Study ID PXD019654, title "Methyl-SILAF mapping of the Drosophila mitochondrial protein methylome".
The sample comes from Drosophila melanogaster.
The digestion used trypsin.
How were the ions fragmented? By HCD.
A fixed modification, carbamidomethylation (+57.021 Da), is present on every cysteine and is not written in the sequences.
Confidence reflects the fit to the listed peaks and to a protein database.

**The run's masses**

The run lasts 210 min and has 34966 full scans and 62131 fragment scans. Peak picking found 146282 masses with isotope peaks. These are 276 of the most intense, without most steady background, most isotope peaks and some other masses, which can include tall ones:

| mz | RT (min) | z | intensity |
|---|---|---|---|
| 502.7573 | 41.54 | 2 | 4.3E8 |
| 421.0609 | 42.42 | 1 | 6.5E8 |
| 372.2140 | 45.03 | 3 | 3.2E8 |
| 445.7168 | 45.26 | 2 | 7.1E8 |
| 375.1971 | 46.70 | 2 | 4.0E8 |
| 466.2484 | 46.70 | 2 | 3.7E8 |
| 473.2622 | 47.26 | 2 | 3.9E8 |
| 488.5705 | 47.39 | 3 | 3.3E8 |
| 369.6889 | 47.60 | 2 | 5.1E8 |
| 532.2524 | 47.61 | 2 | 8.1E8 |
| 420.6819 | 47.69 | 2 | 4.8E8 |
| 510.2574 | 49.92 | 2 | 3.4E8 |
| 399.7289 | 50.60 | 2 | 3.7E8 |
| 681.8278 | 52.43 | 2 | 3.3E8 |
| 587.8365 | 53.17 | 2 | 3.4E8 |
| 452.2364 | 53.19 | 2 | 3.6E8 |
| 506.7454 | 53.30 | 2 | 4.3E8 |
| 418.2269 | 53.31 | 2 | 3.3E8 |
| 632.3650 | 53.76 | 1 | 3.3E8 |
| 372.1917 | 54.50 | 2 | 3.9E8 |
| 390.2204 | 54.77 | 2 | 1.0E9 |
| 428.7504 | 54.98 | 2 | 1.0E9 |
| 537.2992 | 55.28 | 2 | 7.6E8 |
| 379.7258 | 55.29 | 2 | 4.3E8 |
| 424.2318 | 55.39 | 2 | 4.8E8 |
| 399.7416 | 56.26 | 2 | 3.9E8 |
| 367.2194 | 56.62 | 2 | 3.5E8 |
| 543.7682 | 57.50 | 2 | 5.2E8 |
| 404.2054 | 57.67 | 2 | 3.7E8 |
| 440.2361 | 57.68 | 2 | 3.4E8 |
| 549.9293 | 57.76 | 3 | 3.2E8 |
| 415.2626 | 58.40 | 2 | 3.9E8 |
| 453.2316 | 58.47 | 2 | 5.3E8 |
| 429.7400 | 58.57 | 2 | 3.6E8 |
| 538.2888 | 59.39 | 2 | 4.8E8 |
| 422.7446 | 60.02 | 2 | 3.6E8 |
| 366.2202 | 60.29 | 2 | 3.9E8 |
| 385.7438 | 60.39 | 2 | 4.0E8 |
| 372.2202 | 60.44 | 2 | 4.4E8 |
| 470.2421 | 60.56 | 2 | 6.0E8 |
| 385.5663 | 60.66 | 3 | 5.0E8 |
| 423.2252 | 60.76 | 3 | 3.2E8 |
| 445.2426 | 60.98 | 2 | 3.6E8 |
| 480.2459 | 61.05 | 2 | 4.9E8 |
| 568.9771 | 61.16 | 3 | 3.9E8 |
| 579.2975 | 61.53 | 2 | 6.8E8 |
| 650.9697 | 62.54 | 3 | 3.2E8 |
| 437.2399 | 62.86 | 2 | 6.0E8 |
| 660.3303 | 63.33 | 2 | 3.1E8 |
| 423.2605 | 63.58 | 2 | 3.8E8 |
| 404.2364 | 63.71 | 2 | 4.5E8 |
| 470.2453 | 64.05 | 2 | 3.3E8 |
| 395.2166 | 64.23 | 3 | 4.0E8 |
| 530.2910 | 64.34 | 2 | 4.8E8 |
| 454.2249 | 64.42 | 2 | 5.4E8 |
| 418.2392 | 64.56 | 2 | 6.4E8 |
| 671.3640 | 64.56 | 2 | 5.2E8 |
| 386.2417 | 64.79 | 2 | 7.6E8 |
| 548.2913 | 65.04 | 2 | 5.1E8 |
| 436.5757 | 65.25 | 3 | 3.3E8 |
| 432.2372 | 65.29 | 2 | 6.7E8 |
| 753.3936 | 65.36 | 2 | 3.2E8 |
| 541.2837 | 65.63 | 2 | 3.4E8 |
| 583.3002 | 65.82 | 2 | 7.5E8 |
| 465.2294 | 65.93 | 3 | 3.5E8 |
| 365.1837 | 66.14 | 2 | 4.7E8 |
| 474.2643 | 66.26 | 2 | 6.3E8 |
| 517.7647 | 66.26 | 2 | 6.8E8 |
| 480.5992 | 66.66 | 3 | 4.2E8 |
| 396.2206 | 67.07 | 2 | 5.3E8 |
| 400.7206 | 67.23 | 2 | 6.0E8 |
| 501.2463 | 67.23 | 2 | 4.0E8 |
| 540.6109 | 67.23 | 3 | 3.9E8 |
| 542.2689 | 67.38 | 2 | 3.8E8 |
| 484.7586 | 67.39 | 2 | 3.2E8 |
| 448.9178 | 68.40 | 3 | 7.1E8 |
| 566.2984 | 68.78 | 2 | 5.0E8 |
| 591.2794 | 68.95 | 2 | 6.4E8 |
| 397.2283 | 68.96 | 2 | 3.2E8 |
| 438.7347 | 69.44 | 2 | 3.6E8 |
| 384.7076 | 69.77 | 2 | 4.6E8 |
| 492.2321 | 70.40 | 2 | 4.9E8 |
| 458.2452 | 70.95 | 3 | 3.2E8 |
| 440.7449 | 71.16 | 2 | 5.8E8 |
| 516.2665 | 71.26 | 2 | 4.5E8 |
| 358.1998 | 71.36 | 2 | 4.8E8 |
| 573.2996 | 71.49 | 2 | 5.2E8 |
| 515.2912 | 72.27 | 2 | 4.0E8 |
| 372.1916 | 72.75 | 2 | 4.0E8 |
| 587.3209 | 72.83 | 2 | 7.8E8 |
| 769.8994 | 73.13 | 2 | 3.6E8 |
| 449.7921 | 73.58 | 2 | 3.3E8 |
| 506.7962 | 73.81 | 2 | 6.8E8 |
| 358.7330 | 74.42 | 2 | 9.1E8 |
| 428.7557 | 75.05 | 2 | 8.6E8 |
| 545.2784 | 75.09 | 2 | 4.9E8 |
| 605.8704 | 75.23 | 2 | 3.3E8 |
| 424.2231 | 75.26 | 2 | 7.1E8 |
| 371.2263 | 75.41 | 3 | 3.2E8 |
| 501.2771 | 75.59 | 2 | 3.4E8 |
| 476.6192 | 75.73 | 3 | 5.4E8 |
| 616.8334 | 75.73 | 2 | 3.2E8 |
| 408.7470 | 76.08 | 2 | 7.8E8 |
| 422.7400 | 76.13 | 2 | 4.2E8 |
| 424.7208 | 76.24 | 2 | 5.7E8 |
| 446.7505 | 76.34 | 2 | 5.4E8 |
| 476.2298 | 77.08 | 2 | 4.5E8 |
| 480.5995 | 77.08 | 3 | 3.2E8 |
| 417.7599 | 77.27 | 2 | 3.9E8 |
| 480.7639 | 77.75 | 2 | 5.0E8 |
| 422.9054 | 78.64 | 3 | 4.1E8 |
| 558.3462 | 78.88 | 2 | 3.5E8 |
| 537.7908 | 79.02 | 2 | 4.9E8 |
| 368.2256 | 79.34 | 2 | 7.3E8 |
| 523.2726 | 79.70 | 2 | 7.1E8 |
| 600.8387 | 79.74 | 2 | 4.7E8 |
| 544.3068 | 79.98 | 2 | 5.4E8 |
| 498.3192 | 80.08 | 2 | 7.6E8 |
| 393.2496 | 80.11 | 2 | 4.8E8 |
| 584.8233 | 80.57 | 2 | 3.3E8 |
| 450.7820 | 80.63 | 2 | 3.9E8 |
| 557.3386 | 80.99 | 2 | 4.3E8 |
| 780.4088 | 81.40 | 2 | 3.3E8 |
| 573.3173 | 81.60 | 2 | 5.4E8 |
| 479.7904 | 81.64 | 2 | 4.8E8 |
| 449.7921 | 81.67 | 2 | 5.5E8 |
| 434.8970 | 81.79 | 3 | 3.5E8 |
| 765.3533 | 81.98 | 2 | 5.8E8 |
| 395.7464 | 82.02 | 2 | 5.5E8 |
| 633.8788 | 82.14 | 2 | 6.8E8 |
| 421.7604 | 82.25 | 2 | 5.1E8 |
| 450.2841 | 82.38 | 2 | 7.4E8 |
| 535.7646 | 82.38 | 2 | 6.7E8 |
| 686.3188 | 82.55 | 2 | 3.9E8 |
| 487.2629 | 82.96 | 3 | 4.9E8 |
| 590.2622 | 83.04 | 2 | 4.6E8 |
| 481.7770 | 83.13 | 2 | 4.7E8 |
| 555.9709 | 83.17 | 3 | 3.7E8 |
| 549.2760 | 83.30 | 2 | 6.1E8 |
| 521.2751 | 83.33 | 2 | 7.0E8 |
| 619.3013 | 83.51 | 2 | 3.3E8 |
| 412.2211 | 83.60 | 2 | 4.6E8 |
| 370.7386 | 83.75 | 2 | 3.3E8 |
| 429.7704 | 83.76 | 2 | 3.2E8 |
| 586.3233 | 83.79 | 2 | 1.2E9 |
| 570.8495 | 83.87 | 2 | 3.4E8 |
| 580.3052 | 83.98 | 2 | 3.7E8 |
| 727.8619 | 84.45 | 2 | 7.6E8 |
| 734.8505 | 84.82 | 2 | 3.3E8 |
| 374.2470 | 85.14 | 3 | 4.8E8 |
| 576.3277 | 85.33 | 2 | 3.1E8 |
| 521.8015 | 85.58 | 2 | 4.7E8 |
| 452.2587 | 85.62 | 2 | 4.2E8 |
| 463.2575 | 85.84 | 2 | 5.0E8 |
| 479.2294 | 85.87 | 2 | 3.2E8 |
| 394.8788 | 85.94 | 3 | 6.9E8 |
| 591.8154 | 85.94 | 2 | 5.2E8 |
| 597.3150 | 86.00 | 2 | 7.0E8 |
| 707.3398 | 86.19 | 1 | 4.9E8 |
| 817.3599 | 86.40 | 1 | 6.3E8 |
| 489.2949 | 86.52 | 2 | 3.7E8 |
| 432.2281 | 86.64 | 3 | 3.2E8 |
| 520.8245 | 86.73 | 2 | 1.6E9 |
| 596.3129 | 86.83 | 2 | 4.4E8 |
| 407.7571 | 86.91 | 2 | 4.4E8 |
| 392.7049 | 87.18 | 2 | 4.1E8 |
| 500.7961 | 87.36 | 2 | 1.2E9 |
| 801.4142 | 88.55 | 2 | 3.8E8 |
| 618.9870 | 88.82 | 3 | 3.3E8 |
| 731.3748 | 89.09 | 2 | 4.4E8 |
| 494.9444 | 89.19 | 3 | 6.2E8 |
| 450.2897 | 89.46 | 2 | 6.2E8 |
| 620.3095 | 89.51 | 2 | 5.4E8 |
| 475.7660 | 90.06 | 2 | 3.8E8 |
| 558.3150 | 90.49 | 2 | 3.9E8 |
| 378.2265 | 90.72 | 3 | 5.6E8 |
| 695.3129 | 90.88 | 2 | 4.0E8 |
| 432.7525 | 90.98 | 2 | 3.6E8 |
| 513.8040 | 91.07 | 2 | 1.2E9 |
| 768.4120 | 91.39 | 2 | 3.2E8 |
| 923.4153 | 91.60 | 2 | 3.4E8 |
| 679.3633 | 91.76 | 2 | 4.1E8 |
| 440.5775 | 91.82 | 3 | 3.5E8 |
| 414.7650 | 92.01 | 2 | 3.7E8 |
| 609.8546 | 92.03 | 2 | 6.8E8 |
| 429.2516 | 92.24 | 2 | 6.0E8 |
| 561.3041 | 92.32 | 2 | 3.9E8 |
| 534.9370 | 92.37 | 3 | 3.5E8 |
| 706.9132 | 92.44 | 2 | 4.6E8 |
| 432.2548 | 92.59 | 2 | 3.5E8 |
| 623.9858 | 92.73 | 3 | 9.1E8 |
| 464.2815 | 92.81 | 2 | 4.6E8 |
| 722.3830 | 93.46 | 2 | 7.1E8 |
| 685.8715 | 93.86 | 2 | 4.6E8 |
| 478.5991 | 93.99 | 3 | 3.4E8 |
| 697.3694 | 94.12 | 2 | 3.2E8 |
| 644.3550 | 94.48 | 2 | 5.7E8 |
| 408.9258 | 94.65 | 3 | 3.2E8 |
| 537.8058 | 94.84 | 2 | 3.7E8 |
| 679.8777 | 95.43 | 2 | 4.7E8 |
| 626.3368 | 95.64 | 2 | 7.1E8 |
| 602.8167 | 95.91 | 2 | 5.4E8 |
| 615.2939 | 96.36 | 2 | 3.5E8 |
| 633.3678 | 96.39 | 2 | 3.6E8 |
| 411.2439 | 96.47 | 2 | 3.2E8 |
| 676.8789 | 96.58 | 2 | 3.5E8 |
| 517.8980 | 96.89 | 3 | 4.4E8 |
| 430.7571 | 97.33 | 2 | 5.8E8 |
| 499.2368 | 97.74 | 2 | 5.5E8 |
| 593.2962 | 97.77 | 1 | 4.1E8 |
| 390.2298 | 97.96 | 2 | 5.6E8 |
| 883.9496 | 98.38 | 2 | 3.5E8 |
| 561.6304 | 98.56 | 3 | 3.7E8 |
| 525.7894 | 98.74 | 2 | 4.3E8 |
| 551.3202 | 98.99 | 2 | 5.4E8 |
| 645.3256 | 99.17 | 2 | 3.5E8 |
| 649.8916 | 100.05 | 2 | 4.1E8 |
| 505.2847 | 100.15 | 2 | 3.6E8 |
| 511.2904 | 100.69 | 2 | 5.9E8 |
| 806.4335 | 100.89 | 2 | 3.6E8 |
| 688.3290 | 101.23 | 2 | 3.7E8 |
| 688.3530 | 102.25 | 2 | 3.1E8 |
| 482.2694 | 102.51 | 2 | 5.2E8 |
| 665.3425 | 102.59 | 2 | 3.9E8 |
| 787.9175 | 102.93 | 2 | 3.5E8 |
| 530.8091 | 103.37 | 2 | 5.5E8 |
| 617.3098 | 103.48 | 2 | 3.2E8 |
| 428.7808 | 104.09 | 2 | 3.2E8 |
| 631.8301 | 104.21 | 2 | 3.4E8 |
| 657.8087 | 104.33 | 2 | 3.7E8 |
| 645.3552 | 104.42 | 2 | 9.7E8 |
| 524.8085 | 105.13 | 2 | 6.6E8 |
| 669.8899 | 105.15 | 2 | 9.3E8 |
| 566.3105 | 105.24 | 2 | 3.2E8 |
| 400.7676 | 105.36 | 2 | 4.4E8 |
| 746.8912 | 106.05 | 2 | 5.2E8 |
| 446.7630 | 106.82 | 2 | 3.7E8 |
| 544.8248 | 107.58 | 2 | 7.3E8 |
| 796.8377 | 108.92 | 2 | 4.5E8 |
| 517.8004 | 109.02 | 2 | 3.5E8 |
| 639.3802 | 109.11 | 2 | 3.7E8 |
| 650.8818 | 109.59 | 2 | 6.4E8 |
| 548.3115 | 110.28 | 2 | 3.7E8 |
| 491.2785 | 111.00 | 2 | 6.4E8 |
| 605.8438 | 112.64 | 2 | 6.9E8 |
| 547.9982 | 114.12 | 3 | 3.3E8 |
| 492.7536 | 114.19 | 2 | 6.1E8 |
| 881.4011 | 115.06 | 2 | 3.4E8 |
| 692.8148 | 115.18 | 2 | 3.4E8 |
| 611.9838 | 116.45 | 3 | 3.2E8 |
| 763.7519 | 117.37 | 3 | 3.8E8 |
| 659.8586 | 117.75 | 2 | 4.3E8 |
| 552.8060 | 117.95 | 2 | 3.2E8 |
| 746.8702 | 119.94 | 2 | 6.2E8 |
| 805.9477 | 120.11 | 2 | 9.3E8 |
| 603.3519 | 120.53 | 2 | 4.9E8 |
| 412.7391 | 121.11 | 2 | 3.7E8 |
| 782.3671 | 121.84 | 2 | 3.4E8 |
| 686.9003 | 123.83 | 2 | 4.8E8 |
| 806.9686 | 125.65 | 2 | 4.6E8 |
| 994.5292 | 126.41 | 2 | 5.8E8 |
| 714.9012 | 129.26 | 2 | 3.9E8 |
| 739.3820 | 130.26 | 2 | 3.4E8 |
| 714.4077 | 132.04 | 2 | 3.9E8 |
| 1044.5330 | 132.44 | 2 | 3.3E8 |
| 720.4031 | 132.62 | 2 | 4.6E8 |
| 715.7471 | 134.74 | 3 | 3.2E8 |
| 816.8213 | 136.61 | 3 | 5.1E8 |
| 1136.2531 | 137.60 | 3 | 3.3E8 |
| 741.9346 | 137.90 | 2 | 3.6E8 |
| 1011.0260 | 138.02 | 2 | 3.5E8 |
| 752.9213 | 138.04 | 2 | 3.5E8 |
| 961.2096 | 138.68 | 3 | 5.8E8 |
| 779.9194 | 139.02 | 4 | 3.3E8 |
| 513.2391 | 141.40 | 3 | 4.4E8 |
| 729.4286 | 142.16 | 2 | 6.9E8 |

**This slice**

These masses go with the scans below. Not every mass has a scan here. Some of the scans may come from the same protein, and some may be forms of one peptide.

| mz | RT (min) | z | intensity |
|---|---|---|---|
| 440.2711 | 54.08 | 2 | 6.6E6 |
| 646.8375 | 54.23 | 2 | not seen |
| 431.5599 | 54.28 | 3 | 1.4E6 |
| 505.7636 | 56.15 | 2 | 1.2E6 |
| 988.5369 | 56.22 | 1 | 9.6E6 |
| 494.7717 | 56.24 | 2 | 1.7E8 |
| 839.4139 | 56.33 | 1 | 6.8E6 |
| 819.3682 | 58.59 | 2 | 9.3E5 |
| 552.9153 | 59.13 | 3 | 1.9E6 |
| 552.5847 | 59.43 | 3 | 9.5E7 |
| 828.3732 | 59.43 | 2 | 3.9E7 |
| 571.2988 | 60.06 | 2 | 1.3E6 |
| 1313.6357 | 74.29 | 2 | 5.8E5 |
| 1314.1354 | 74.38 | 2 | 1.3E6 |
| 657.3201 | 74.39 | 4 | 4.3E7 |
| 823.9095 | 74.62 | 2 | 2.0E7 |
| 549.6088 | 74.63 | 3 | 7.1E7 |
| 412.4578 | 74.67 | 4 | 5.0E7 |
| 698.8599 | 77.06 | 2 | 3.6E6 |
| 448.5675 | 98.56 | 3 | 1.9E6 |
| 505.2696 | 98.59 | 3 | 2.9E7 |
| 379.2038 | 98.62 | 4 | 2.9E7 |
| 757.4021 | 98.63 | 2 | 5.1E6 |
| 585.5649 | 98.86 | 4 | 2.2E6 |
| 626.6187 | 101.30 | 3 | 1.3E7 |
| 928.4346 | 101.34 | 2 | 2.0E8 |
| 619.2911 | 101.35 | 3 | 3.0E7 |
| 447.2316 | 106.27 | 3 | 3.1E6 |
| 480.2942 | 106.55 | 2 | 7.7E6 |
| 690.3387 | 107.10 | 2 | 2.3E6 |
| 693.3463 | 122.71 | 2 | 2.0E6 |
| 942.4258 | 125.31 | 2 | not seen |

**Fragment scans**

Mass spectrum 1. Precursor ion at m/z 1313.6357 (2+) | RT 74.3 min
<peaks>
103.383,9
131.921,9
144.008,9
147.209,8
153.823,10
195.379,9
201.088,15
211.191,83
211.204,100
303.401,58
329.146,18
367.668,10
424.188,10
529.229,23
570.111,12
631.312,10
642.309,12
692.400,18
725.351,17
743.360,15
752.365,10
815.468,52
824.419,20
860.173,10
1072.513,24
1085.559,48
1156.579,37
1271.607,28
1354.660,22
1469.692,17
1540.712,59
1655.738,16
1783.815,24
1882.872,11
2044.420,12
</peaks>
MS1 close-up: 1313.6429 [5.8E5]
First choice: AEAEQITVKDGPDDTGNYYTRPGK with an M+1 precursor
Assignment confidence: 90%
Alternative assignments: none
From: Cytochrome c1, heme protein, mitochondrial (Cyt-c1, Q9VRL0)
Explained peaks: b2+ at 201.088, int AEQ at 329.146, b5+ at 529.229, b6+ at 642.309, b7-H2O+ at 725.351, b7+ at 743.360, b8-H2O+ at 824.419, b10+ at 1085.559, y10+ at 1156.579, y11+ at 1271.607, b13+ at 1354.660, b14+ at 1469.692, y14+ at 1540.712, y15+ at 1655.738, y16+ at 1783.815, y17+ at 1882.872

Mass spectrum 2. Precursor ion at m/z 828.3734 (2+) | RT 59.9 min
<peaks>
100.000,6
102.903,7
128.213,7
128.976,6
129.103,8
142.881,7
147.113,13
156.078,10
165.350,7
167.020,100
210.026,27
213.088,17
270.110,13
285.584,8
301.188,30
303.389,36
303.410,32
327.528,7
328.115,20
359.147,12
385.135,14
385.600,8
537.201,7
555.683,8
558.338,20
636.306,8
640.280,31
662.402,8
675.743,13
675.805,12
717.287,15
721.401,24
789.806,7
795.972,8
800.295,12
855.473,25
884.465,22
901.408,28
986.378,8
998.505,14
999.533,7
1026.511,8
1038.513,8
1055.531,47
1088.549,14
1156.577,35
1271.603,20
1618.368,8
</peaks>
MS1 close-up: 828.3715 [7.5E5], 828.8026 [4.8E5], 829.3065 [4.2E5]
First choice: DGPDDTGNYYTRPGK
Assignment confidence: 99%
Alternative assignments: none
From: Cytochrome c1, heme protein, mitochondrial (Cyt-c1, Q9VRL0)
Explained peaks: y1-H2O+ at 129.103, y1+ at 147.113, b3+ at 270.110, y3+ at 301.188, int PDD at 328.115, b4+ at 385.135, y5+ at 558.338, y11++ at 636.306, y6+ at 721.401, y7+ at 884.465, y8+ at 998.505, y9+ at 1055.531, y10+ at 1156.577, y11+ at 1271.603

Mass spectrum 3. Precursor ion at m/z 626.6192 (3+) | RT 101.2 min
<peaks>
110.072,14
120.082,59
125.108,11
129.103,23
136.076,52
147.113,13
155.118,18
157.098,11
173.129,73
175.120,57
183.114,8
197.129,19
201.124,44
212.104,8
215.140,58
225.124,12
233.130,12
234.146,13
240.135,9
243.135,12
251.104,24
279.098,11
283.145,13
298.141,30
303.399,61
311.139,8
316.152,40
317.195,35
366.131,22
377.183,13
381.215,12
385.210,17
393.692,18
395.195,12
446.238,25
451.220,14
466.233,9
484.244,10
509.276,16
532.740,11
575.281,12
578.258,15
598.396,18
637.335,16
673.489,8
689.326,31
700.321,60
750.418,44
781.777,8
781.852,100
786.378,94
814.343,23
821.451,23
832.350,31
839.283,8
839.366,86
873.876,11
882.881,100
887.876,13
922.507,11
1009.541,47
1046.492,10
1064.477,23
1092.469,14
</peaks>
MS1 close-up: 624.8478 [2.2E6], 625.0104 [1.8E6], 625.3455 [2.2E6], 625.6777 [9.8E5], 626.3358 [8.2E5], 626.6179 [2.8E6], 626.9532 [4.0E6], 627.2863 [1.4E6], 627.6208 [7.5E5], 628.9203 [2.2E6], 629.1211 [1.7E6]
First choice: unidentified

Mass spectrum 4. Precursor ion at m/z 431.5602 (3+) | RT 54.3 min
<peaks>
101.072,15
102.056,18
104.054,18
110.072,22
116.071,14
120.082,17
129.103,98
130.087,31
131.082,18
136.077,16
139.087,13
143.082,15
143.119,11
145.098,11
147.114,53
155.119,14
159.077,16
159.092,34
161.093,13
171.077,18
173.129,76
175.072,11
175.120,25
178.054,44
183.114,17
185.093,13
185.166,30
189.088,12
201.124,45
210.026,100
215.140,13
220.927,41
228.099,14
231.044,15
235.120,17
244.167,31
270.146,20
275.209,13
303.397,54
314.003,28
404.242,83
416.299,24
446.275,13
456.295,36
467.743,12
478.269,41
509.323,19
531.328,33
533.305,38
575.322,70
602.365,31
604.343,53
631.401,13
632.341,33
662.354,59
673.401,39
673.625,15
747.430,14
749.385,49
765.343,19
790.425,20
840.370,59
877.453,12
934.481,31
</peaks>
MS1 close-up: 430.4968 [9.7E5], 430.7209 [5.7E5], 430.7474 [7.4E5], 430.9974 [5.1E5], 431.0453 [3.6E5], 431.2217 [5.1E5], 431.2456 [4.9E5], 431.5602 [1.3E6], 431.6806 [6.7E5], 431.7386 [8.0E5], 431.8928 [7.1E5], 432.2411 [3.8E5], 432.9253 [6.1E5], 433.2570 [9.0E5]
First choice: LSSAGSWASGNKK
Assignment confidence: 99%
Alternative assignments: none
From: Cytochrome c1, heme protein, mitochondrial (Cyt-c1, Q9VRL0)
Explained peaks: y1-H2O+ at 129.103, y1-NH3+ at 130.087, y1+ at 147.114, imm. W at 159.092, a2+ at 173.129, b2-H2O+ at 183.114, b2+ at 201.124, b3-H2O+ at 270.146, y2+ at 275.209, y4+ at 446.275, y9++ at 467.743, y5+ at 533.305, y6+ at 604.343, y7+ at 790.425, y8+ at 877.453, y9+ at 934.481

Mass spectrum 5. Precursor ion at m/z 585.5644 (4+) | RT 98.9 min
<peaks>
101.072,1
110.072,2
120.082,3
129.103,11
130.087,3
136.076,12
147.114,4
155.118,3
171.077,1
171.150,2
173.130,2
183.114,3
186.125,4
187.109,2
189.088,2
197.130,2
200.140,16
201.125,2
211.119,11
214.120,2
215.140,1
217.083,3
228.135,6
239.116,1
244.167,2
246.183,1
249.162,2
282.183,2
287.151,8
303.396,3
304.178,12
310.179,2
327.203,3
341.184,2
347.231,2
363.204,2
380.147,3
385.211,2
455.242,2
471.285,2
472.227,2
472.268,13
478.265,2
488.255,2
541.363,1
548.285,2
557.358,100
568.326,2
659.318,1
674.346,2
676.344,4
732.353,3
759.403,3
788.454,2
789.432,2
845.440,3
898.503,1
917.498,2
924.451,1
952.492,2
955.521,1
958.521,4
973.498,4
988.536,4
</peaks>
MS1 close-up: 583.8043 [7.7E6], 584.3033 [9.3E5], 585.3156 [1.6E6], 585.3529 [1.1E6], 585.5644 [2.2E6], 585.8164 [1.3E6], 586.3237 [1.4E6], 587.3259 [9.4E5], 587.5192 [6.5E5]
First choice: NLVGVTHTEAEAKAEAEQITVK with an M+1 precursor
Assignment confidence: 90%
Alternative assignments: none
From: Cytochrome c1, heme protein, mitochondrial (Cyt-c1, Q9VRL0)
Explained peaks: imm. Q at 101.072, imm. H at 110.072, y1-H2O+ at 129.103, y1-NH3+ at 130.087, y1+ at 147.114, a2+ at 200.140, b2+ at 228.135, y2+ at 246.183, b3-NH3+ at 310.179, b3+ at 327.203, y3+ at 347.231, y7+ at 788.454, y8+ at 917.498, y9+ at 988.536

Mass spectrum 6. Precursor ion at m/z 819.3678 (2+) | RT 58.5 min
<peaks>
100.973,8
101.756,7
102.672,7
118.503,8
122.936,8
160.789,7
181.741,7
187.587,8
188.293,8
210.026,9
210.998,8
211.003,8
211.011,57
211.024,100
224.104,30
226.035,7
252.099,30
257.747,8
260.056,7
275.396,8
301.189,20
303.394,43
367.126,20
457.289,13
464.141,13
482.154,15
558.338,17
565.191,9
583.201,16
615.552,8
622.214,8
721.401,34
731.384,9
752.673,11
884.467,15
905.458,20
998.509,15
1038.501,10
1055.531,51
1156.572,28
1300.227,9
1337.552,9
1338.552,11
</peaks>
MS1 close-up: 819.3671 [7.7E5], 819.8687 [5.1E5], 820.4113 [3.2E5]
Against scan 2, the neutral mass is about 18.01 Da lighter. The peaks in common include scan 2's y3+, y5+, y6+, y7+, y8+, y9+ and y10+. Moved by the same mass: scan 2's b3+ to 252.099, b4+ to 367.126.
First choice: D[-18.0106]GPDDTGNYYTRPGK
Assignment confidence: 60%
Alternative assignments: DGPD[-18.0106]DTGNYYTRPGK (20%); DGPDD[-18.0106]TGNYYTRPGK (10%); something else (10%)
From: Cytochrome c1, heme protein, mitochondrial (Cyt-c1, Q9VRL0)
Explained peaks, taking the likeliest candidate: a3+ at 224.104, b3+ at 252.099, y3+ at 301.189, b4+ at 367.126, y4+ at 457.289, b5-H2O+ at 464.141, b5+ at 482.154, y5+ at 558.338, b6-H2O+ at 565.191, b6+ at 583.201, b7-H2O+ at 622.214, y6+ at 721.401, y7+ at 884.467, y8+ at 998.509, y9-NH3+ at 1038.501, y9+ at 1055.531, y10+ at 1156.572, b12+ at 1337.552, b12+ isotope at 1338.552

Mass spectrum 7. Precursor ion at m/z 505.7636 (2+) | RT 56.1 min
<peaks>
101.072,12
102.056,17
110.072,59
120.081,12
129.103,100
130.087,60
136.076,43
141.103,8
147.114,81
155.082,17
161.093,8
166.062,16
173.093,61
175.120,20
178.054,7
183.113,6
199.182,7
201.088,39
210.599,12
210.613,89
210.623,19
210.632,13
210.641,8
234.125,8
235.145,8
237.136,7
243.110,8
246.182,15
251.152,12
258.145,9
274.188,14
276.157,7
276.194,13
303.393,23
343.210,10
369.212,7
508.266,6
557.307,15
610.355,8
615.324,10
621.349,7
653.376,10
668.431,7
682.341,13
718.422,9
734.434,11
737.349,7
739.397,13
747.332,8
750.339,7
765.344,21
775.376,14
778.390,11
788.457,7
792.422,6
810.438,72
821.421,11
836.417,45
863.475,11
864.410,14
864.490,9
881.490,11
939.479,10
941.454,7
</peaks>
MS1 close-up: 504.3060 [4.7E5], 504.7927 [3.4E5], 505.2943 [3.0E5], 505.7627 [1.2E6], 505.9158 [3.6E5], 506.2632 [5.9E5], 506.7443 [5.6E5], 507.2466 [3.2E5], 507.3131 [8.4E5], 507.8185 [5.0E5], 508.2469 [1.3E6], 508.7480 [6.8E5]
First choice: unknown

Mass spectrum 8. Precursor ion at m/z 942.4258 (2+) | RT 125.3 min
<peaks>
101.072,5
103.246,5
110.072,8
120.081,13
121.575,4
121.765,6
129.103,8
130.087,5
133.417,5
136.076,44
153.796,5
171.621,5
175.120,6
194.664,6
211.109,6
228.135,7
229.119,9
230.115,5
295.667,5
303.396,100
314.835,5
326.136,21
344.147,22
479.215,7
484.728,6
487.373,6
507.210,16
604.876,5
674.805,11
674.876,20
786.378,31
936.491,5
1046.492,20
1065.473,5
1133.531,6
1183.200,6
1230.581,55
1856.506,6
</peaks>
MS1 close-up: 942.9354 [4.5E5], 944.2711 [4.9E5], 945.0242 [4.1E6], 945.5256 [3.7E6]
First choice: [+27.9949]-LSDYFPSPYPNEEAAR
Assignment confidence: 80%
Alternative assignments: LS[+27.9949]DYFPSPYPNEEAAR (5%)
From: Cytochrome c1, heme protein, mitochondrial (Cyt-c1, Q9VRL0)
Explained peaks, taking the likeliest candidate: imm. F at 120.081, imm. Y at 136.076, y1+ at 175.120, b2-H2O+ at 211.109, b2+ at 229.119, b3-H2O+ at 326.136, b3+ at 344.147, a4+ at 479.215, b4+ at 507.210, y7+ at 786.378, y9+ at 1046.492, y10+ at 1133.531, y11+ at 1230.581

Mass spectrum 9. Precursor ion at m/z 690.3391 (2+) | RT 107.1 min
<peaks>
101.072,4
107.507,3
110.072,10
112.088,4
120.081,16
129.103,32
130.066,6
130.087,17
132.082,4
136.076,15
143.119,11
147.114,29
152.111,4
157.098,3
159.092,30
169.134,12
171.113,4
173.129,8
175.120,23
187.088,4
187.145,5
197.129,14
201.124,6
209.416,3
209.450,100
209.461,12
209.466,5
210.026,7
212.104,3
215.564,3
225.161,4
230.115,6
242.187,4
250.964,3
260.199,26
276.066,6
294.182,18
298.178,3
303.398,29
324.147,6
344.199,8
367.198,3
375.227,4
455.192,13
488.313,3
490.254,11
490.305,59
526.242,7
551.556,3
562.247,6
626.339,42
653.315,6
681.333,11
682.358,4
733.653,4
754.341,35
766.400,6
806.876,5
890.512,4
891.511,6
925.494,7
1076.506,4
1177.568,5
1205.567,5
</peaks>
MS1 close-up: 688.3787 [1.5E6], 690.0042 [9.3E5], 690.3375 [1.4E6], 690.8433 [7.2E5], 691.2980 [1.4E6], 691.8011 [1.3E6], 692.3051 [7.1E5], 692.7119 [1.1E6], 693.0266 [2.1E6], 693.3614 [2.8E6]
First choice: unassigned

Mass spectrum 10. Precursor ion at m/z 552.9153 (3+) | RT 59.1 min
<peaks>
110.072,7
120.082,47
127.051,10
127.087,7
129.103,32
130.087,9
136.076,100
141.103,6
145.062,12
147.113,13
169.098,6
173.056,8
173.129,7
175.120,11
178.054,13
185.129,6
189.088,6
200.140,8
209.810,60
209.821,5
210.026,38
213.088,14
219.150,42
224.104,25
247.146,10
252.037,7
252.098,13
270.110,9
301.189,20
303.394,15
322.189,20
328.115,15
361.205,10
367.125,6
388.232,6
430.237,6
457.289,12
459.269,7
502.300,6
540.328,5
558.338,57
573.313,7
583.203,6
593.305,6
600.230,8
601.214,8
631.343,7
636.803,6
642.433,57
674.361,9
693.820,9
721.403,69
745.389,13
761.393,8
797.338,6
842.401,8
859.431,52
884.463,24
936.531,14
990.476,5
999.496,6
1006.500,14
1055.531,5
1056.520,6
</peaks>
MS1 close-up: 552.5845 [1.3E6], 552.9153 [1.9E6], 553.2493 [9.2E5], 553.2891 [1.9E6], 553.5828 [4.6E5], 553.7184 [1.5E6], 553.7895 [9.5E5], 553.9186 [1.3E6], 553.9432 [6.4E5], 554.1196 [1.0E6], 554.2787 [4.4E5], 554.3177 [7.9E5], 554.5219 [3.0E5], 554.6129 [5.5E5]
Compared with scan 2, the neutral mass is about 0.99 Da heavier. Recurring here: scan 2's b3+, y1+, y3+, y5+, y6+ and y7+. Shifted by that mass, divided by the ion's charge: scan 2's y8+ to 999.496, y9+ to 1056.520, y11++ to 636.803.
First choice: DGPDDTGN[+0.9840]YYTRPGK
Assignment confidence: 70%
Alternative assignments: DGPDDTGNYYTRPGK with an M+1 precursor (25%)
From: Cytochrome c1, heme protein, mitochondrial (Cyt-c1, Q9VRL0)
Explained peaks, taking the likeliest candidate: y1-H2O+ at 129.103, y1-NH3+ at 130.087, imm. Y at 136.076, a2+ at 145.062, y1+ at 147.113, b2+ at 173.056, b3-H2O+ at 252.098, b3+ at 270.110, y3+ at 301.189, int PDD at 328.115, y6++ at 361.205, b4-H2O+ at 367.125, y4+ at 457.289, y5-H2O+ at 540.328, y5+ at 558.338, b6-H2O+ at 583.203, b6+ at 601.214, y11++ at 636.803, y6+ at 721.403, y7+ at 884.463, y8+ at 999.496, y9+ at 1056.520

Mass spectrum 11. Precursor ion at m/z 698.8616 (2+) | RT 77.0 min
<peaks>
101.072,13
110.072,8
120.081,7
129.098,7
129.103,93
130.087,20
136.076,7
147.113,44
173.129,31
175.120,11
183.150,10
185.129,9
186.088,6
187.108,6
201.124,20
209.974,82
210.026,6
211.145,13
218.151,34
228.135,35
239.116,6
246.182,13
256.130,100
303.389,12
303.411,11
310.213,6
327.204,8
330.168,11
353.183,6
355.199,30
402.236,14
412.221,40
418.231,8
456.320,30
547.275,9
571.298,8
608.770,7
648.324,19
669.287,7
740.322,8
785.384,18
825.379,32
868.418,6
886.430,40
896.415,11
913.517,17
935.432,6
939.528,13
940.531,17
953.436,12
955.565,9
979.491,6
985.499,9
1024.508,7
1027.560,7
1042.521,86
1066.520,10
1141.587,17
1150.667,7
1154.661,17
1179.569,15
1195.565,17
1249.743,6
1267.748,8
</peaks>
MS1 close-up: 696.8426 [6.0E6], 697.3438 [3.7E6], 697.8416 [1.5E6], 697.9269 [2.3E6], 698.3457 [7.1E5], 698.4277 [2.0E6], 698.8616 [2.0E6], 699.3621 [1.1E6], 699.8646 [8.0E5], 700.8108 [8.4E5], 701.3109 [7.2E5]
First choice: [+27.9949]-NLVGVTHTEAEAK
Assignment confidence: 90%
Alternative assignments: none
From: Cytochrome c1, heme protein, mitochondrial (Cyt-c1, Q9VRL0)
Explained peaks: imm. H at 110.072, y1-H2O+ at 129.103, y1-NH3+ at 130.087, y1+ at 147.113, y2-NH3+ at 201.124, y2+ at 218.151, a2+ at 228.135, int TH at 239.116, b2+ at 256.130, a3+ at 327.204, y3-NH3+ at 330.168, b3+ at 355.199, b4+ at 412.221, y4+ at 418.231, y5+ at 547.275, y11++ at 571.298, y6+ at 648.324, y7+ at 785.384, y8-H2O+ at 868.418, y8+ at 886.430, b9+ at 979.491, y9+ at 985.499, y10-H2O+ at 1024.508, y10+ at 1042.521, y11+ at 1141.587, b11+ at 1179.569

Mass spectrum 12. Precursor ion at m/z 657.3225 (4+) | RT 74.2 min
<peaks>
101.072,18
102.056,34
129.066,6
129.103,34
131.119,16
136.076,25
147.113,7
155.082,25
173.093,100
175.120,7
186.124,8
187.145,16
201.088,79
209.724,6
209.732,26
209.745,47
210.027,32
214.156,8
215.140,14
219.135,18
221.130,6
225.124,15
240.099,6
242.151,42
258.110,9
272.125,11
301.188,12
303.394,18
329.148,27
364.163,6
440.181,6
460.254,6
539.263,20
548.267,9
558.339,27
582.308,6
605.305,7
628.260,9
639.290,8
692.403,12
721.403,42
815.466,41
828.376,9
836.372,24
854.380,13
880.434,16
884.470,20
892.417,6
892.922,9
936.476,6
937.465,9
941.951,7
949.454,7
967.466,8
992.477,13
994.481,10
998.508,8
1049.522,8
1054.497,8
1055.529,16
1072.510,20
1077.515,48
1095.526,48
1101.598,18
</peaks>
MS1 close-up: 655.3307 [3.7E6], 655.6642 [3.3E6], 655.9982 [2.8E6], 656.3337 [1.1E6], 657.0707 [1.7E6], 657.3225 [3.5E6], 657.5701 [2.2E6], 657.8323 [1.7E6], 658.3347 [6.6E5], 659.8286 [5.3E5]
First choice: AEAEQITVKDGPDDTGNYYTRPGK with an M+1 precursor
Assignment confidence: 99%
Alternative assignments: none
From: Cytochrome c1, heme protein, mitochondrial (Cyt-c1, Q9VRL0)
Explained peaks: imm. Q at 101.072, imm. E at 102.056, y1-H2O+ at 129.103, imm. Y at 136.076, y1+ at 147.113, a2+ at 173.093, y2-H2O+ at 186.124, b2+ at 201.088, b3+ at 272.125, y3+ at 301.188, int AEQ at 329.148, y5+ at 558.339, y6+ at 721.403, y15++ at 828.376, y7+ at 884.470, y16++ at 892.417, y16++ isotope at 892.922, y17++ at 941.951, y18++ at 992.477, y8+ at 998.508, y9+ at 1055.529

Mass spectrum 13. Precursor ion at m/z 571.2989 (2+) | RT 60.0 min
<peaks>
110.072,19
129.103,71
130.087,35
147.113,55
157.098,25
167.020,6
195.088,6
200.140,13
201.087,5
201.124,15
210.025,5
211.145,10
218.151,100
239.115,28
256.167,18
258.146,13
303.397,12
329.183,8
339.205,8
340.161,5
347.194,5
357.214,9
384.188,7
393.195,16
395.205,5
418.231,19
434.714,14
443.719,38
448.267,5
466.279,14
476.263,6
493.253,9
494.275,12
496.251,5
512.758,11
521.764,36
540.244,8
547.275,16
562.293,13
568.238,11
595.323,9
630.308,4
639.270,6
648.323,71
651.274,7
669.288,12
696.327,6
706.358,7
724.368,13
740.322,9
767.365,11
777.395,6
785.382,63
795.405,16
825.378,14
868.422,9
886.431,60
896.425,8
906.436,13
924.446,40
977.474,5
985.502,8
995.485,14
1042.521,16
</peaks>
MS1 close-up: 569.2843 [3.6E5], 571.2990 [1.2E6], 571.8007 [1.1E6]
Relative to scan 11, the neutral mass is about 255.13 Da lighter. Recurring here: that scan's y2+, y4+, y5+, y6+, y7+, y8+, y9+ and y10+. Shifted by that mass: scan 11's b4+ to 157.098 (b2+ here), b9+ to 724.368 (b7+ here), b11+ to 924.446 (b9+ here).
First choice: VGVTHTEAEAK
Assignment confidence: 99%
Alternative assignments: none
From: Cytochrome c1, heme protein, mitochondrial (Cyt-c1, Q9VRL0)
Explained peaks: imm. H at 110.072, a2+ at 129.103, y1-NH3+ at 130.087, y1+ at 147.113, b2+ at 157.098, y2-H2O+ at 200.140, int EA at 201.087, y2-NH3+ at 201.124, y2+ at 218.151, int TH at 239.115, b3+ at 256.167, int GVT at 258.146, y3-H2O+ at 329.183, b4-H2O+ at 339.205, int THT at 340.161, y3+ at 347.194, b4+ at 357.214, y7-H2O++ at 384.188, y7++ at 393.195, int GVTH at 395.205, y4+ at 418.231, y8-H2O++ at 434.714, y8++ at 443.719, a5+ at 466.279, b5-H2O+ at 476.263, y9++ at 493.253, b5+ at 494.275, y10-H2O++ at 512.758, y10++ at 521.764, y5+ at 547.275, p-H2O++ at 562.293, b6+ at 595.323, y6-H2O+ at 630.308, y6+ at 648.323, b7-H2O+ at 706.358, b7+ at 724.368, y7-H2O+ at 767.365, b8-H2O+ at 777.395, y7+ at 785.382, b8+ at 795.405, y8-H2O+ at 868.422, y8+ at 886.431, b9-H2O+ at 906.436, b9+ at 924.446, b10-H2O+ at 977.474, y9+ at 985.502, b10+ at 995.485, y10+ at 1042.521

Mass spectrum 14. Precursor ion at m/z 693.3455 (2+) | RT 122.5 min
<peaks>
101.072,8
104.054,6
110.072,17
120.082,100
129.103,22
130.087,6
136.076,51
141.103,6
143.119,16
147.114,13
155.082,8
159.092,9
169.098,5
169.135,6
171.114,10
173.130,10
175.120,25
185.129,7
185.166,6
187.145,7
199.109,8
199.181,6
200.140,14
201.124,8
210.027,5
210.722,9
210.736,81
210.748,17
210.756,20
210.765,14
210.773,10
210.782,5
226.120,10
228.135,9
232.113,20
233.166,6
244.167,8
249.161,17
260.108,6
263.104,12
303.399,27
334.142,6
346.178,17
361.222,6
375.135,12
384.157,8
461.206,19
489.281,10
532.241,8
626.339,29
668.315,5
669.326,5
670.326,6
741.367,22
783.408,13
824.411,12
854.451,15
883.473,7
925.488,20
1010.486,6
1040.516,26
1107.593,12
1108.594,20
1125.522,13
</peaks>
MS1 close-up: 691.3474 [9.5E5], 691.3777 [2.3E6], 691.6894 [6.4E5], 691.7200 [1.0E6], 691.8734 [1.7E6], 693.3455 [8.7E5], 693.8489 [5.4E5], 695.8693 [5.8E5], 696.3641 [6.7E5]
First choice: [+27.9949]-GLFDALDHQSVR
Assignment confidence: 85%
Alternative assignments: something else (15%)
From: Cytochrome c1, heme protein, mitochondrial (Cyt-c1, Q9VRL0)
Explained peaks: imm. Q at 101.072, imm. H at 110.072, imm. F at 120.082, a2+ at 171.114, y1+ at 175.120, b2+ at 199.109, int FDA at 334.142, b3+ at 346.178, y3+ at 361.222, b4+ at 461.206, y4+ at 489.281, b5+ at 532.241, y5+ at 626.339, y6+ at 741.367, y7+ at 854.451, y8+ at 925.488, y9+ at 1040.516

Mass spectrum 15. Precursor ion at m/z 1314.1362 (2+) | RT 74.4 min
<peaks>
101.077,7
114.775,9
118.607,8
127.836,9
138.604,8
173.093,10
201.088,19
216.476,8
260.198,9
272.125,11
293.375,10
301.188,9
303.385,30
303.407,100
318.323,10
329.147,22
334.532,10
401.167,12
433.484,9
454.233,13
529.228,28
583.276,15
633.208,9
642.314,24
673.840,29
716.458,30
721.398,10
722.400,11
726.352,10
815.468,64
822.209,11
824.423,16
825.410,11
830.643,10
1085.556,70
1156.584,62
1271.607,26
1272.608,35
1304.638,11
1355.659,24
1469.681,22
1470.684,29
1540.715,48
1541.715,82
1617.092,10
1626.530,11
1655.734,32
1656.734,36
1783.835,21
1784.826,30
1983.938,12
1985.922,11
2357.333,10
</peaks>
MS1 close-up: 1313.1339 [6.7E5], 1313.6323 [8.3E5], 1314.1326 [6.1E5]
First choice: AEAEQITVKDGPDDTGNYYTRPGK with an M+2 precursor
Assignment confidence: 99%
Alternative assignments: none
From: Cytochrome c1, heme protein, mitochondrial (Cyt-c1, Q9VRL0)
Explained peaks: a2+ at 173.093, b2+ at 201.088, b3+ at 272.125, y3+ at 301.188, int AEQ at 329.147, b4+ at 401.167, b5+ at 529.228, b6+ at 642.314, y6+ at 721.398, y6+ isotope at 722.400, b8-H2O+ at 824.423, b8-NH3+ at 825.410, b10+ at 1085.556, y10+ at 1156.584, y11+ at 1271.607, y11+ isotope at 1272.608, b14+ at 1469.681, b14+ isotope at 1470.684, y14+ at 1540.715, y14+ isotope at 1541.715, y15+ at 1655.734, y15+ isotope at 1656.734, y16+ at 1783.835, y16+ isotope at 1784.826, y18+ at 1983.938

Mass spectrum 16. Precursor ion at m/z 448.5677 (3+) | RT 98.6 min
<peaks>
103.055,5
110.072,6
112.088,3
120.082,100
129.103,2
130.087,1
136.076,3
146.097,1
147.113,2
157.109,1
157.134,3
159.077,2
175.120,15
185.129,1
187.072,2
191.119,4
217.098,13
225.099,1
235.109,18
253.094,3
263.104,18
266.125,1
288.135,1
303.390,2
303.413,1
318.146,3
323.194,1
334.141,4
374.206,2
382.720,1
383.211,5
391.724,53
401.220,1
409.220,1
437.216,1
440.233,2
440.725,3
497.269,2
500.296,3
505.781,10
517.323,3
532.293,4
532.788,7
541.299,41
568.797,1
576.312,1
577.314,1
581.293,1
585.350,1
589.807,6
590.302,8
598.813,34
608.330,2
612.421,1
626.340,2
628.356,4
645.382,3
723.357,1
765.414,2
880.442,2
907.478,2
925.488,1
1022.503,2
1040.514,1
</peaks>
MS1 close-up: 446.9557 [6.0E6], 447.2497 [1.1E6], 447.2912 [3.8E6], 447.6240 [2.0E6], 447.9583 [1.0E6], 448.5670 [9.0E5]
First choice: FDALDHQSVRR
Assignment confidence: 99%
Alternative assignments: none
From: Cytochrome c1, heme protein, mitochondrial (Cyt-c1, Q9VRL0)
Explained peaks: imm. H at 110.072, imm. R-NH3 at 112.088, imm. F at 120.082, y1-H2O+ at 157.109, int AL-CO at 157.134, int DA-CO at 159.077, y1+ at 175.120, int AL at 185.129, int DA at 187.072, int DH-CO at 225.099, a2+ at 235.109, int DH at 253.094, b2+ at 263.104, int HQ at 266.125, y5++ at 323.194, b3+ at 334.141, y6-H2O++ at 382.720, y6-NH3++ at 383.211, y6++ at 391.724, int ALDH at 437.216, y7-H2O++ at 440.233, y7-NH3++ at 440.725, y8-NH3++ at 497.269, y4-NH3+ at 500.296, y8++ at 505.781, y4+ at 517.323, y9-H2O++ at 532.293, y9-NH3++ at 532.788, y9++ at 541.299, y10-H2O++ at 589.807, y10-NH3++ at 590.302, y10++ at 598.813, y5-NH3+ at 628.356, y5+ at 645.382, y6-NH3+ at 765.414, y7-NH3+ at 880.442

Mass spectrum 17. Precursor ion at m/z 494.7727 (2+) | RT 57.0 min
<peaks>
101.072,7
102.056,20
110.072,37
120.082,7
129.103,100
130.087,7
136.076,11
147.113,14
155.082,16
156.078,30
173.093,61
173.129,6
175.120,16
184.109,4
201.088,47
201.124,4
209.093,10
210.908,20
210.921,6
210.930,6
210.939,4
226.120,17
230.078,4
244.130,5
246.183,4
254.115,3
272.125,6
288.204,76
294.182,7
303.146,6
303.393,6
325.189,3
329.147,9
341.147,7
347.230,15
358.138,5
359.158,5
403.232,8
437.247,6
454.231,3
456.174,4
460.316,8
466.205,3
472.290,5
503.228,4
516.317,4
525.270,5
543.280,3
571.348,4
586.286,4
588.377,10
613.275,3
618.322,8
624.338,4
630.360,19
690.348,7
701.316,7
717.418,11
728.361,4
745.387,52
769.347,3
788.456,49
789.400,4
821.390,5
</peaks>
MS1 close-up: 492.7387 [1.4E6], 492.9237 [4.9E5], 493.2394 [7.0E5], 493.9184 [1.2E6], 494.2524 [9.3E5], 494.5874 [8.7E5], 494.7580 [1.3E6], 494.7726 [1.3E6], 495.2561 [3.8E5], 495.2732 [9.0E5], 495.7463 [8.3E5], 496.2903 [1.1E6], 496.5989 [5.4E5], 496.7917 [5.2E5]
First choice: AEAEQITVK
Assignment confidence: 99%
Alternative assignments: none
From: Cytochrome c1, heme protein, mitochondrial (Cyt-c1, Q9VRL0)
Explained peaks: imm. Q at 101.072, imm. E at 102.056, y1-H2O+ at 129.103, y1-NH3+ at 130.087, y1+ at 147.113, a2+ at 173.093, b2+ at 201.088, a3+ at 244.130, y2+ at 246.183, b3-H2O+ at 254.115, b3+ at 272.125, int AEQ at 329.147, y3+ at 347.230, y4+ at 460.316, y5-NH3+ at 571.348, y5+ at 588.377, y6+ at 717.418, y7+ at 788.456
Probable second peptide in the scan: DKDNLDLR [z=2] - y1+ at 175.120, y2+ at 288.204, b3+ at 359.158, y3+ at 403.232, y4+ at 516.317, b5+ at 586.286, y5+ at 630.360, b6+ at 701.316, y6+ at 745.387

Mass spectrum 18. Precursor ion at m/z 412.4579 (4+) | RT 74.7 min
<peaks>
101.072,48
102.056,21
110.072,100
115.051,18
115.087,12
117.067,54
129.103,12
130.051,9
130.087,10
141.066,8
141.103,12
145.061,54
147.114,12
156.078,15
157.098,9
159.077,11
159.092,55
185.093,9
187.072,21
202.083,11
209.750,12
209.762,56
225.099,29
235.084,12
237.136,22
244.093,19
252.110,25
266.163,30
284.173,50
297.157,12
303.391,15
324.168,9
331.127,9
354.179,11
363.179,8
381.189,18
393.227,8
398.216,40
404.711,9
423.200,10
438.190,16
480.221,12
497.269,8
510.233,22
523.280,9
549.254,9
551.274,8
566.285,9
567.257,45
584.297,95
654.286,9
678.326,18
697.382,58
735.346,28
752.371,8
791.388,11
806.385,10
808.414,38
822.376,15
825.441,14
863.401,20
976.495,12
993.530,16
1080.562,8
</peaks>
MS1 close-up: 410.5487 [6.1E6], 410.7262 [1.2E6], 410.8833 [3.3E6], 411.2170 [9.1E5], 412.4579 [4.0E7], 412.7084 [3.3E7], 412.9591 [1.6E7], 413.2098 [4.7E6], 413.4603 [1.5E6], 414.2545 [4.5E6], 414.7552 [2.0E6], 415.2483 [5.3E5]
First choice: SGGEVHSPAQLWNHK
Assignment confidence: 99%
Alternative assignments: none
From: Cytochrome c1, heme protein, mitochondrial (Cyt-c1, Q9VRL0)
Explained peaks: imm. Q at 101.072, imm. E at 102.056, imm. H at 110.072, int GG at 115.051, a2+ at 117.067, y1-H2O+ at 129.103, y1-NH3+ at 130.087, b2+ at 145.061, y1+ at 147.114, int SP-CO at 157.098, int GE-CO at 159.077, imm. W at 159.092, int SP at 185.093, int GE at 187.072, b3+ at 202.083, int HS at 225.099, int VH at 237.136, int GGE at 244.093, int NH at 252.110, y2-H2O+ at 266.163, y2+ at 284.173, int PAQ at 297.157, int VHS at 324.168, b4+ at 331.127, y3-NH3+ at 381.189, y3+ at 398.216, y6-NH3++ at 404.711, int GEVH at 423.200, int WNH at 438.190, y8++ at 497.269, int LWNH at 551.274, y4-H2O+ at 566.285, b6+ at 567.257, y4+ at 584.297, b7+ at 654.286, y5+ at 697.382, y6-NH3+ at 808.414, b9+ at 822.376, y6+ at 825.441, y8-NH3+ at 976.495, y8+ at 993.530, y9+ at 1080.562

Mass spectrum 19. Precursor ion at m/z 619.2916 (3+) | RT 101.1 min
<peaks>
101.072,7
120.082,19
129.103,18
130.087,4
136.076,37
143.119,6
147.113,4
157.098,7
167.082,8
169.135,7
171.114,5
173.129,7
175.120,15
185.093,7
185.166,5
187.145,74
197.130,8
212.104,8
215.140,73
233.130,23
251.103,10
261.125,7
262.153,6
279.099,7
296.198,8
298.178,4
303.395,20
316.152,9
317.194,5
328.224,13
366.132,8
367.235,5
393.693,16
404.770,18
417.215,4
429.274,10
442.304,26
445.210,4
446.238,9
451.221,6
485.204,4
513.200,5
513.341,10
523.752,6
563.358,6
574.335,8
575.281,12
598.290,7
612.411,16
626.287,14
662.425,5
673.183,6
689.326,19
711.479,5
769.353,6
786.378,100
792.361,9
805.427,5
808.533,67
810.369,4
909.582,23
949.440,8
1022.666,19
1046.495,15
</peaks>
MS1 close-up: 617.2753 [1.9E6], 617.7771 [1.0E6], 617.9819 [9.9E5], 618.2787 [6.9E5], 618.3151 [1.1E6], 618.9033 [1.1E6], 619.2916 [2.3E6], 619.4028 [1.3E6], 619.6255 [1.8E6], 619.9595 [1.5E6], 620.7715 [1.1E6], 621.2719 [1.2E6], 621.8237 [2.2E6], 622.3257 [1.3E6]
First choice: LSDYFPSPYPNEEAAR
Assignment confidence: 99%
Alternative assignments: none
From: Cytochrome c1, heme protein, mitochondrial (Cyt-c1, Q9VRL0)
Explained peaks: imm. F at 120.082, imm. Y at 136.076, a2+ at 173.129, y1+ at 175.120, b3+ at 316.152, y3+ at 317.194, int SDY at 366.132, y7++ at 393.693, int PSPY at 445.210, y4+ at 446.238, int SDYF at 513.200, y9++ at 523.752, y5+ at 575.281, a5+ at 598.290, b5+ at 626.287, y6+ at 689.326, y7-NH3+ at 769.353, y7+ at 786.378, b7-H2O+ at 792.361, b7+ at 810.369, y8+ at 949.440, y9+ at 1046.495
Probable second peptide in the scan: TIITPVVAPVVK [z=2] - y1+ at 147.113, b2+ at 215.140, b3+ at 328.224, b4+ at 429.274, y4+ at 442.304, y5+ at 513.341, y6+ at 612.411, y7+ at 711.479, y8+ at 808.533, y9+ at 909.582, y10+ at 1022.666

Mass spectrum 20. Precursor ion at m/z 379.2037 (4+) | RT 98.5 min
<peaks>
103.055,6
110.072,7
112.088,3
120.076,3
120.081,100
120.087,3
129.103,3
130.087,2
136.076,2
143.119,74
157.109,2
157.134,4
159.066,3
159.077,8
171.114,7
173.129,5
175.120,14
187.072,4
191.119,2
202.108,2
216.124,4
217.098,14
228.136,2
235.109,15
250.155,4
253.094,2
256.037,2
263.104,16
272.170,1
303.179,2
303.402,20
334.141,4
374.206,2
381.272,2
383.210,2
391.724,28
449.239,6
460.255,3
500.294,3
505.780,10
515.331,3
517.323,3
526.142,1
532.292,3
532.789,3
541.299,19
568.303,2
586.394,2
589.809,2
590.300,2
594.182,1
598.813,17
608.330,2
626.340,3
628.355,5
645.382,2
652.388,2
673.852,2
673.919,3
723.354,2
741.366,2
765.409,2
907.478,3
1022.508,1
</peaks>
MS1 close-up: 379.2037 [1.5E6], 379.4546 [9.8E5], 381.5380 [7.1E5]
Relative to scan 16, this peptide measures about 170.10 Da heavier. Shared peaks include scan 16's y1+, y4+, y5+, y6++, y8++, y9++ and y10++.
First choice: GLFDALDHQSVRR
Assignment confidence: 99%
Alternative assignments: none
From: Cytochrome c1, heme protein, mitochondrial (Cyt-c1, Q9VRL0)
Explained peaks: imm. H at 110.072, imm. R-NH3 at 112.088, imm. F at 120.081, a2+ at 143.119, y1-H2O+ at 157.109, int DA-CO at 159.077, b2+ at 171.114, y1+ at 175.120, int DA at 187.072, int FD-CO at 235.109, int DH at 253.094, int FD at 263.104, int FDA at 334.141, y6-NH3++ at 383.210, y6++ at 391.724, y7++ at 449.239, y4-NH3+ at 500.294, y8++ at 505.780, y4+ at 517.323, y9-H2O++ at 532.292, y9-NH3++ at 532.789, y9++ at 541.299, y10-H2O++ at 589.809, y10-NH3++ at 590.300, y10++ at 598.813, y5-NH3+ at 628.355, y5+ at 645.382, y6-NH3+ at 765.409

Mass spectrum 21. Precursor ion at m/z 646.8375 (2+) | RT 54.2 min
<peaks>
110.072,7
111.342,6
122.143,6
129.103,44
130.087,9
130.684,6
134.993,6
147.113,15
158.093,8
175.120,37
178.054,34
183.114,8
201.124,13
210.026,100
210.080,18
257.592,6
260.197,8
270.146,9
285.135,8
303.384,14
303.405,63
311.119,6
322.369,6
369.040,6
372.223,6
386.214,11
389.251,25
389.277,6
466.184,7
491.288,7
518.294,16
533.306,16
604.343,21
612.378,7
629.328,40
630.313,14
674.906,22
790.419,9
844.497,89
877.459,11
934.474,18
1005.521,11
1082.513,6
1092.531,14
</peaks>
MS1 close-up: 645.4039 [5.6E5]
Same neutral mass as scan 4, at another charge and at about the same time. Recurring here: that scan's b2+, y1+, y5+, y6+, y7+, y8+ and y9+.
First choice: LSSAGSWASGNKK
Assignment confidence: 99%
Alternative assignments: none
From: Cytochrome c1, heme protein, mitochondrial (Cyt-c1, Q9VRL0)
Explained peaks: y1-H2O+ at 129.103, y1-NH3+ at 130.087, y1+ at 147.113, b2-H2O+ at 183.114, b2+ at 201.124, b3-H2O+ at 270.146, y3-NH3+ at 372.223, y3+ at 389.251, y5+ at 533.306, y6+ at 604.343, y7+ at 790.419, y8+ at 877.459, y9+ at 934.474, y10+ at 1005.521, y11+ at 1092.531

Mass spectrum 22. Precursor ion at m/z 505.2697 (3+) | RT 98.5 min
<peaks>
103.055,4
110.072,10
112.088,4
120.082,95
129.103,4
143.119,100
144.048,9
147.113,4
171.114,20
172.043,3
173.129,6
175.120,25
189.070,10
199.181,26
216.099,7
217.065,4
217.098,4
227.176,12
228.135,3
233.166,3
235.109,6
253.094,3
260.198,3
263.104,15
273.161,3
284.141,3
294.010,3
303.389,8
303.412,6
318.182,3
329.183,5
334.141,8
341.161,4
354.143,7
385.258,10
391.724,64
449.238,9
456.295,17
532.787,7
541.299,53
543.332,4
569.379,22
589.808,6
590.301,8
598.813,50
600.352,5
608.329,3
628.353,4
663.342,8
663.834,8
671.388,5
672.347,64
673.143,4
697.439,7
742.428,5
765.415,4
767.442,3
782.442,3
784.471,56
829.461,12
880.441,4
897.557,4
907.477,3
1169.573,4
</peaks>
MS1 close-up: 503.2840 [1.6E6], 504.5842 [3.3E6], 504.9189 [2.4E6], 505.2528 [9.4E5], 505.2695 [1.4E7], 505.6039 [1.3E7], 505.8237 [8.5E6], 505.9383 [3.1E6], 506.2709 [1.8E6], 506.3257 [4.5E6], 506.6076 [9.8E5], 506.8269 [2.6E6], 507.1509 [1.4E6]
Same neutral mass as scan 20, at another charge and at about the same time. Recurring here: scan 20's b2+, y1+, y6++, y7++, y9++ and y10++.
First choice: GLFDALDHQSVRR
Assignment confidence: 99%
Alternative assignments: none
From: Cytochrome c1, heme protein, mitochondrial (Cyt-c1, Q9VRL0)
Explained peaks: imm. H at 110.072, imm. R-NH3 at 112.088, imm. F at 120.082, a2+ at 143.119, b2+ at 171.114, y1+ at 175.120, int QS at 216.099, int FD-CO at 235.109, int DH at 253.094, int FD at 263.104, b3+ at 318.182, int FDA at 334.141, y6++ at 391.724, y7++ at 449.238, y9-NH3++ at 532.787, y9++ at 541.299, y10-H2O++ at 589.808, y10-NH3++ at 590.301, y10++ at 598.813, y5-NH3+ at 628.353, y11-H2O++ at 663.342, y11-NH3++ at 663.834, y11++ at 672.347, y6-NH3+ at 765.415, y6+ at 782.442, y7-NH3+ at 880.441

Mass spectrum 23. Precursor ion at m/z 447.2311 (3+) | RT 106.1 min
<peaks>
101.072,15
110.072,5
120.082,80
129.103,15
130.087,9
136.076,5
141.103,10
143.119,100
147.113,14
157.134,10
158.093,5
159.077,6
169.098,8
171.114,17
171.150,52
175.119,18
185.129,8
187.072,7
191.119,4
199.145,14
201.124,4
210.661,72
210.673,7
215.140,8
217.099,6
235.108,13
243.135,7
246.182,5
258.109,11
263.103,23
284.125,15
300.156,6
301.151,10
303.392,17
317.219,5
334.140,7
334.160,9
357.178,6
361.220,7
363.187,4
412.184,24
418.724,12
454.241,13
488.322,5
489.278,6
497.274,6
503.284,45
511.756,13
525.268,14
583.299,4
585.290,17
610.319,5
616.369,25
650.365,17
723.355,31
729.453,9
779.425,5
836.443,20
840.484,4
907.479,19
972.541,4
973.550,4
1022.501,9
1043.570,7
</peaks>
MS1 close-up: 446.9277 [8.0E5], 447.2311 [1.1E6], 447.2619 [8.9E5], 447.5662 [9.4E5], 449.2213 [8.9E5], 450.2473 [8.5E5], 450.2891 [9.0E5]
Compared with scan 14, this peptide measures about 46.00 Da lighter. Shared peaks include that scan's y1+, y3+ and y4+.
First choice: GLFDALD[-18.0106]HQSVR
Assignment confidence: 90%
Alternative assignments: none
From: Cytochrome c1, heme protein, mitochondrial (Cyt-c1, Q9VRL0)
Explained peaks: imm. Q at 101.072, imm. H at 110.072, imm. F at 120.082, a2+ at 143.119, y1-NH3+ at 158.093, b2+ at 171.114, y1+ at 175.119, int DAL at 300.156, int FDA at 334.140, y3+ at 361.220, y7++ at 418.724, y8++ at 454.241, y4+ at 489.278, y9++ at 511.756, y10++ at 585.290, y6+ at 723.355, y7+ at 836.443, y8+ at 907.479, y9+ at 1022.501

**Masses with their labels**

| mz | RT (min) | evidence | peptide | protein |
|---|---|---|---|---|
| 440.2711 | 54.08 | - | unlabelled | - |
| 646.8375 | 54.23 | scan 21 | LSSAGSWASGNKK | Cyt-c1 |
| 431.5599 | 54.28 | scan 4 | LSSAGSWASGNKK | Cyt-c1 |
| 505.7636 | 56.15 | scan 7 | unlabelled | - |
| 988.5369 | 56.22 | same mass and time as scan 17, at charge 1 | AEAEQITVK | Cyt-c1 |
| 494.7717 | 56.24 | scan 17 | AEAEQITVK | Cyt-c1 |
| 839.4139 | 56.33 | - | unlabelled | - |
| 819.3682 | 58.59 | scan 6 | D[-18.0106]GPDDTGNYYTRPGK (site uncertain) | Cyt-c1 |
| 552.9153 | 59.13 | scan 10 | DGPDDTGN[+0.9840]YYTRPGK (uncertain) | Cyt-c1 |
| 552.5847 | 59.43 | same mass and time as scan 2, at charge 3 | DGPDDTGNYYTRPGK | Cyt-c1 |
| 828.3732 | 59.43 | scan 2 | DGPDDTGNYYTRPGK | Cyt-c1 |
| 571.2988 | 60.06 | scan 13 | VGVTHTEAEAK | Cyt-c1 |
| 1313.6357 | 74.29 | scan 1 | AEAEQITVKDGPDDTGNYYTRPGK with an M+1 precursor | Cyt-c1 |
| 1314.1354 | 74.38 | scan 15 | AEAEQITVKDGPDDTGNYYTRPGK with an M+2 precursor | Cyt-c1 |
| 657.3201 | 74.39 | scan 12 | AEAEQITVKDGPDDTGNYYTRPGK with an M+1 precursor | Cyt-c1 |
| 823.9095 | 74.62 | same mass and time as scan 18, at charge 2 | SGGEVHSPAQLWNHK | Cyt-c1 |
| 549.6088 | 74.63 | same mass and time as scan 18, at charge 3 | SGGEVHSPAQLWNHK | Cyt-c1 |
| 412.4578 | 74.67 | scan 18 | SGGEVHSPAQLWNHK | Cyt-c1 |
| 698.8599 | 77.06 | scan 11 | [+27.9949]-NLVGVTHTEAEAK | Cyt-c1 |
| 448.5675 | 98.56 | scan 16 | FDALDHQSVRR | Cyt-c1 |
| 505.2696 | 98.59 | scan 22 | GLFDALDHQSVRR | Cyt-c1 |
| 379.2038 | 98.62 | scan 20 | GLFDALDHQSVRR | Cyt-c1 |
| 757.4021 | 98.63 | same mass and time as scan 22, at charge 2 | GLFDALDHQSVRR | Cyt-c1 |
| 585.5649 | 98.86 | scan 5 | NLVGVTHTEAEAKAEAEQITVK with an M+1 precursor | Cyt-c1 |
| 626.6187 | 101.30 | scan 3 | unlabelled | - |
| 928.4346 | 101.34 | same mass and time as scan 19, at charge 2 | LSDYFPSPYPNEEAAR | Cyt-c1 |
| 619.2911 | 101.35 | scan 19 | LSDYFPSPYPNEEAAR | Cyt-c1 |
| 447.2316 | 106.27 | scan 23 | GLFDALD[-18.0106]HQSVR | Cyt-c1 |
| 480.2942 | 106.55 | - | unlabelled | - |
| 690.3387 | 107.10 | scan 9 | unlabelled | - |
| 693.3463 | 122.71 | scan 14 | [+27.9949]-GLFDALDHQSVR | Cyt-c1 |
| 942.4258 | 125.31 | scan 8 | [+27.9949]-LSDYFPSPYPNEEAAR (site uncertain) | Cyt-c1 |

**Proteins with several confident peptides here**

- Scans 1, 2, 4, 5, 6, 8, 10, 11, 12, 13, 14, 15, 16, 17, 18, 19, 20, 21, 22 and 23: 12 peptides of Cytochrome c1, heme protein, mitochondrial (Cyt-c1, Q9VRL0). These scans cover residues 28-40, 66-93 and 115-167 of its 307 residues.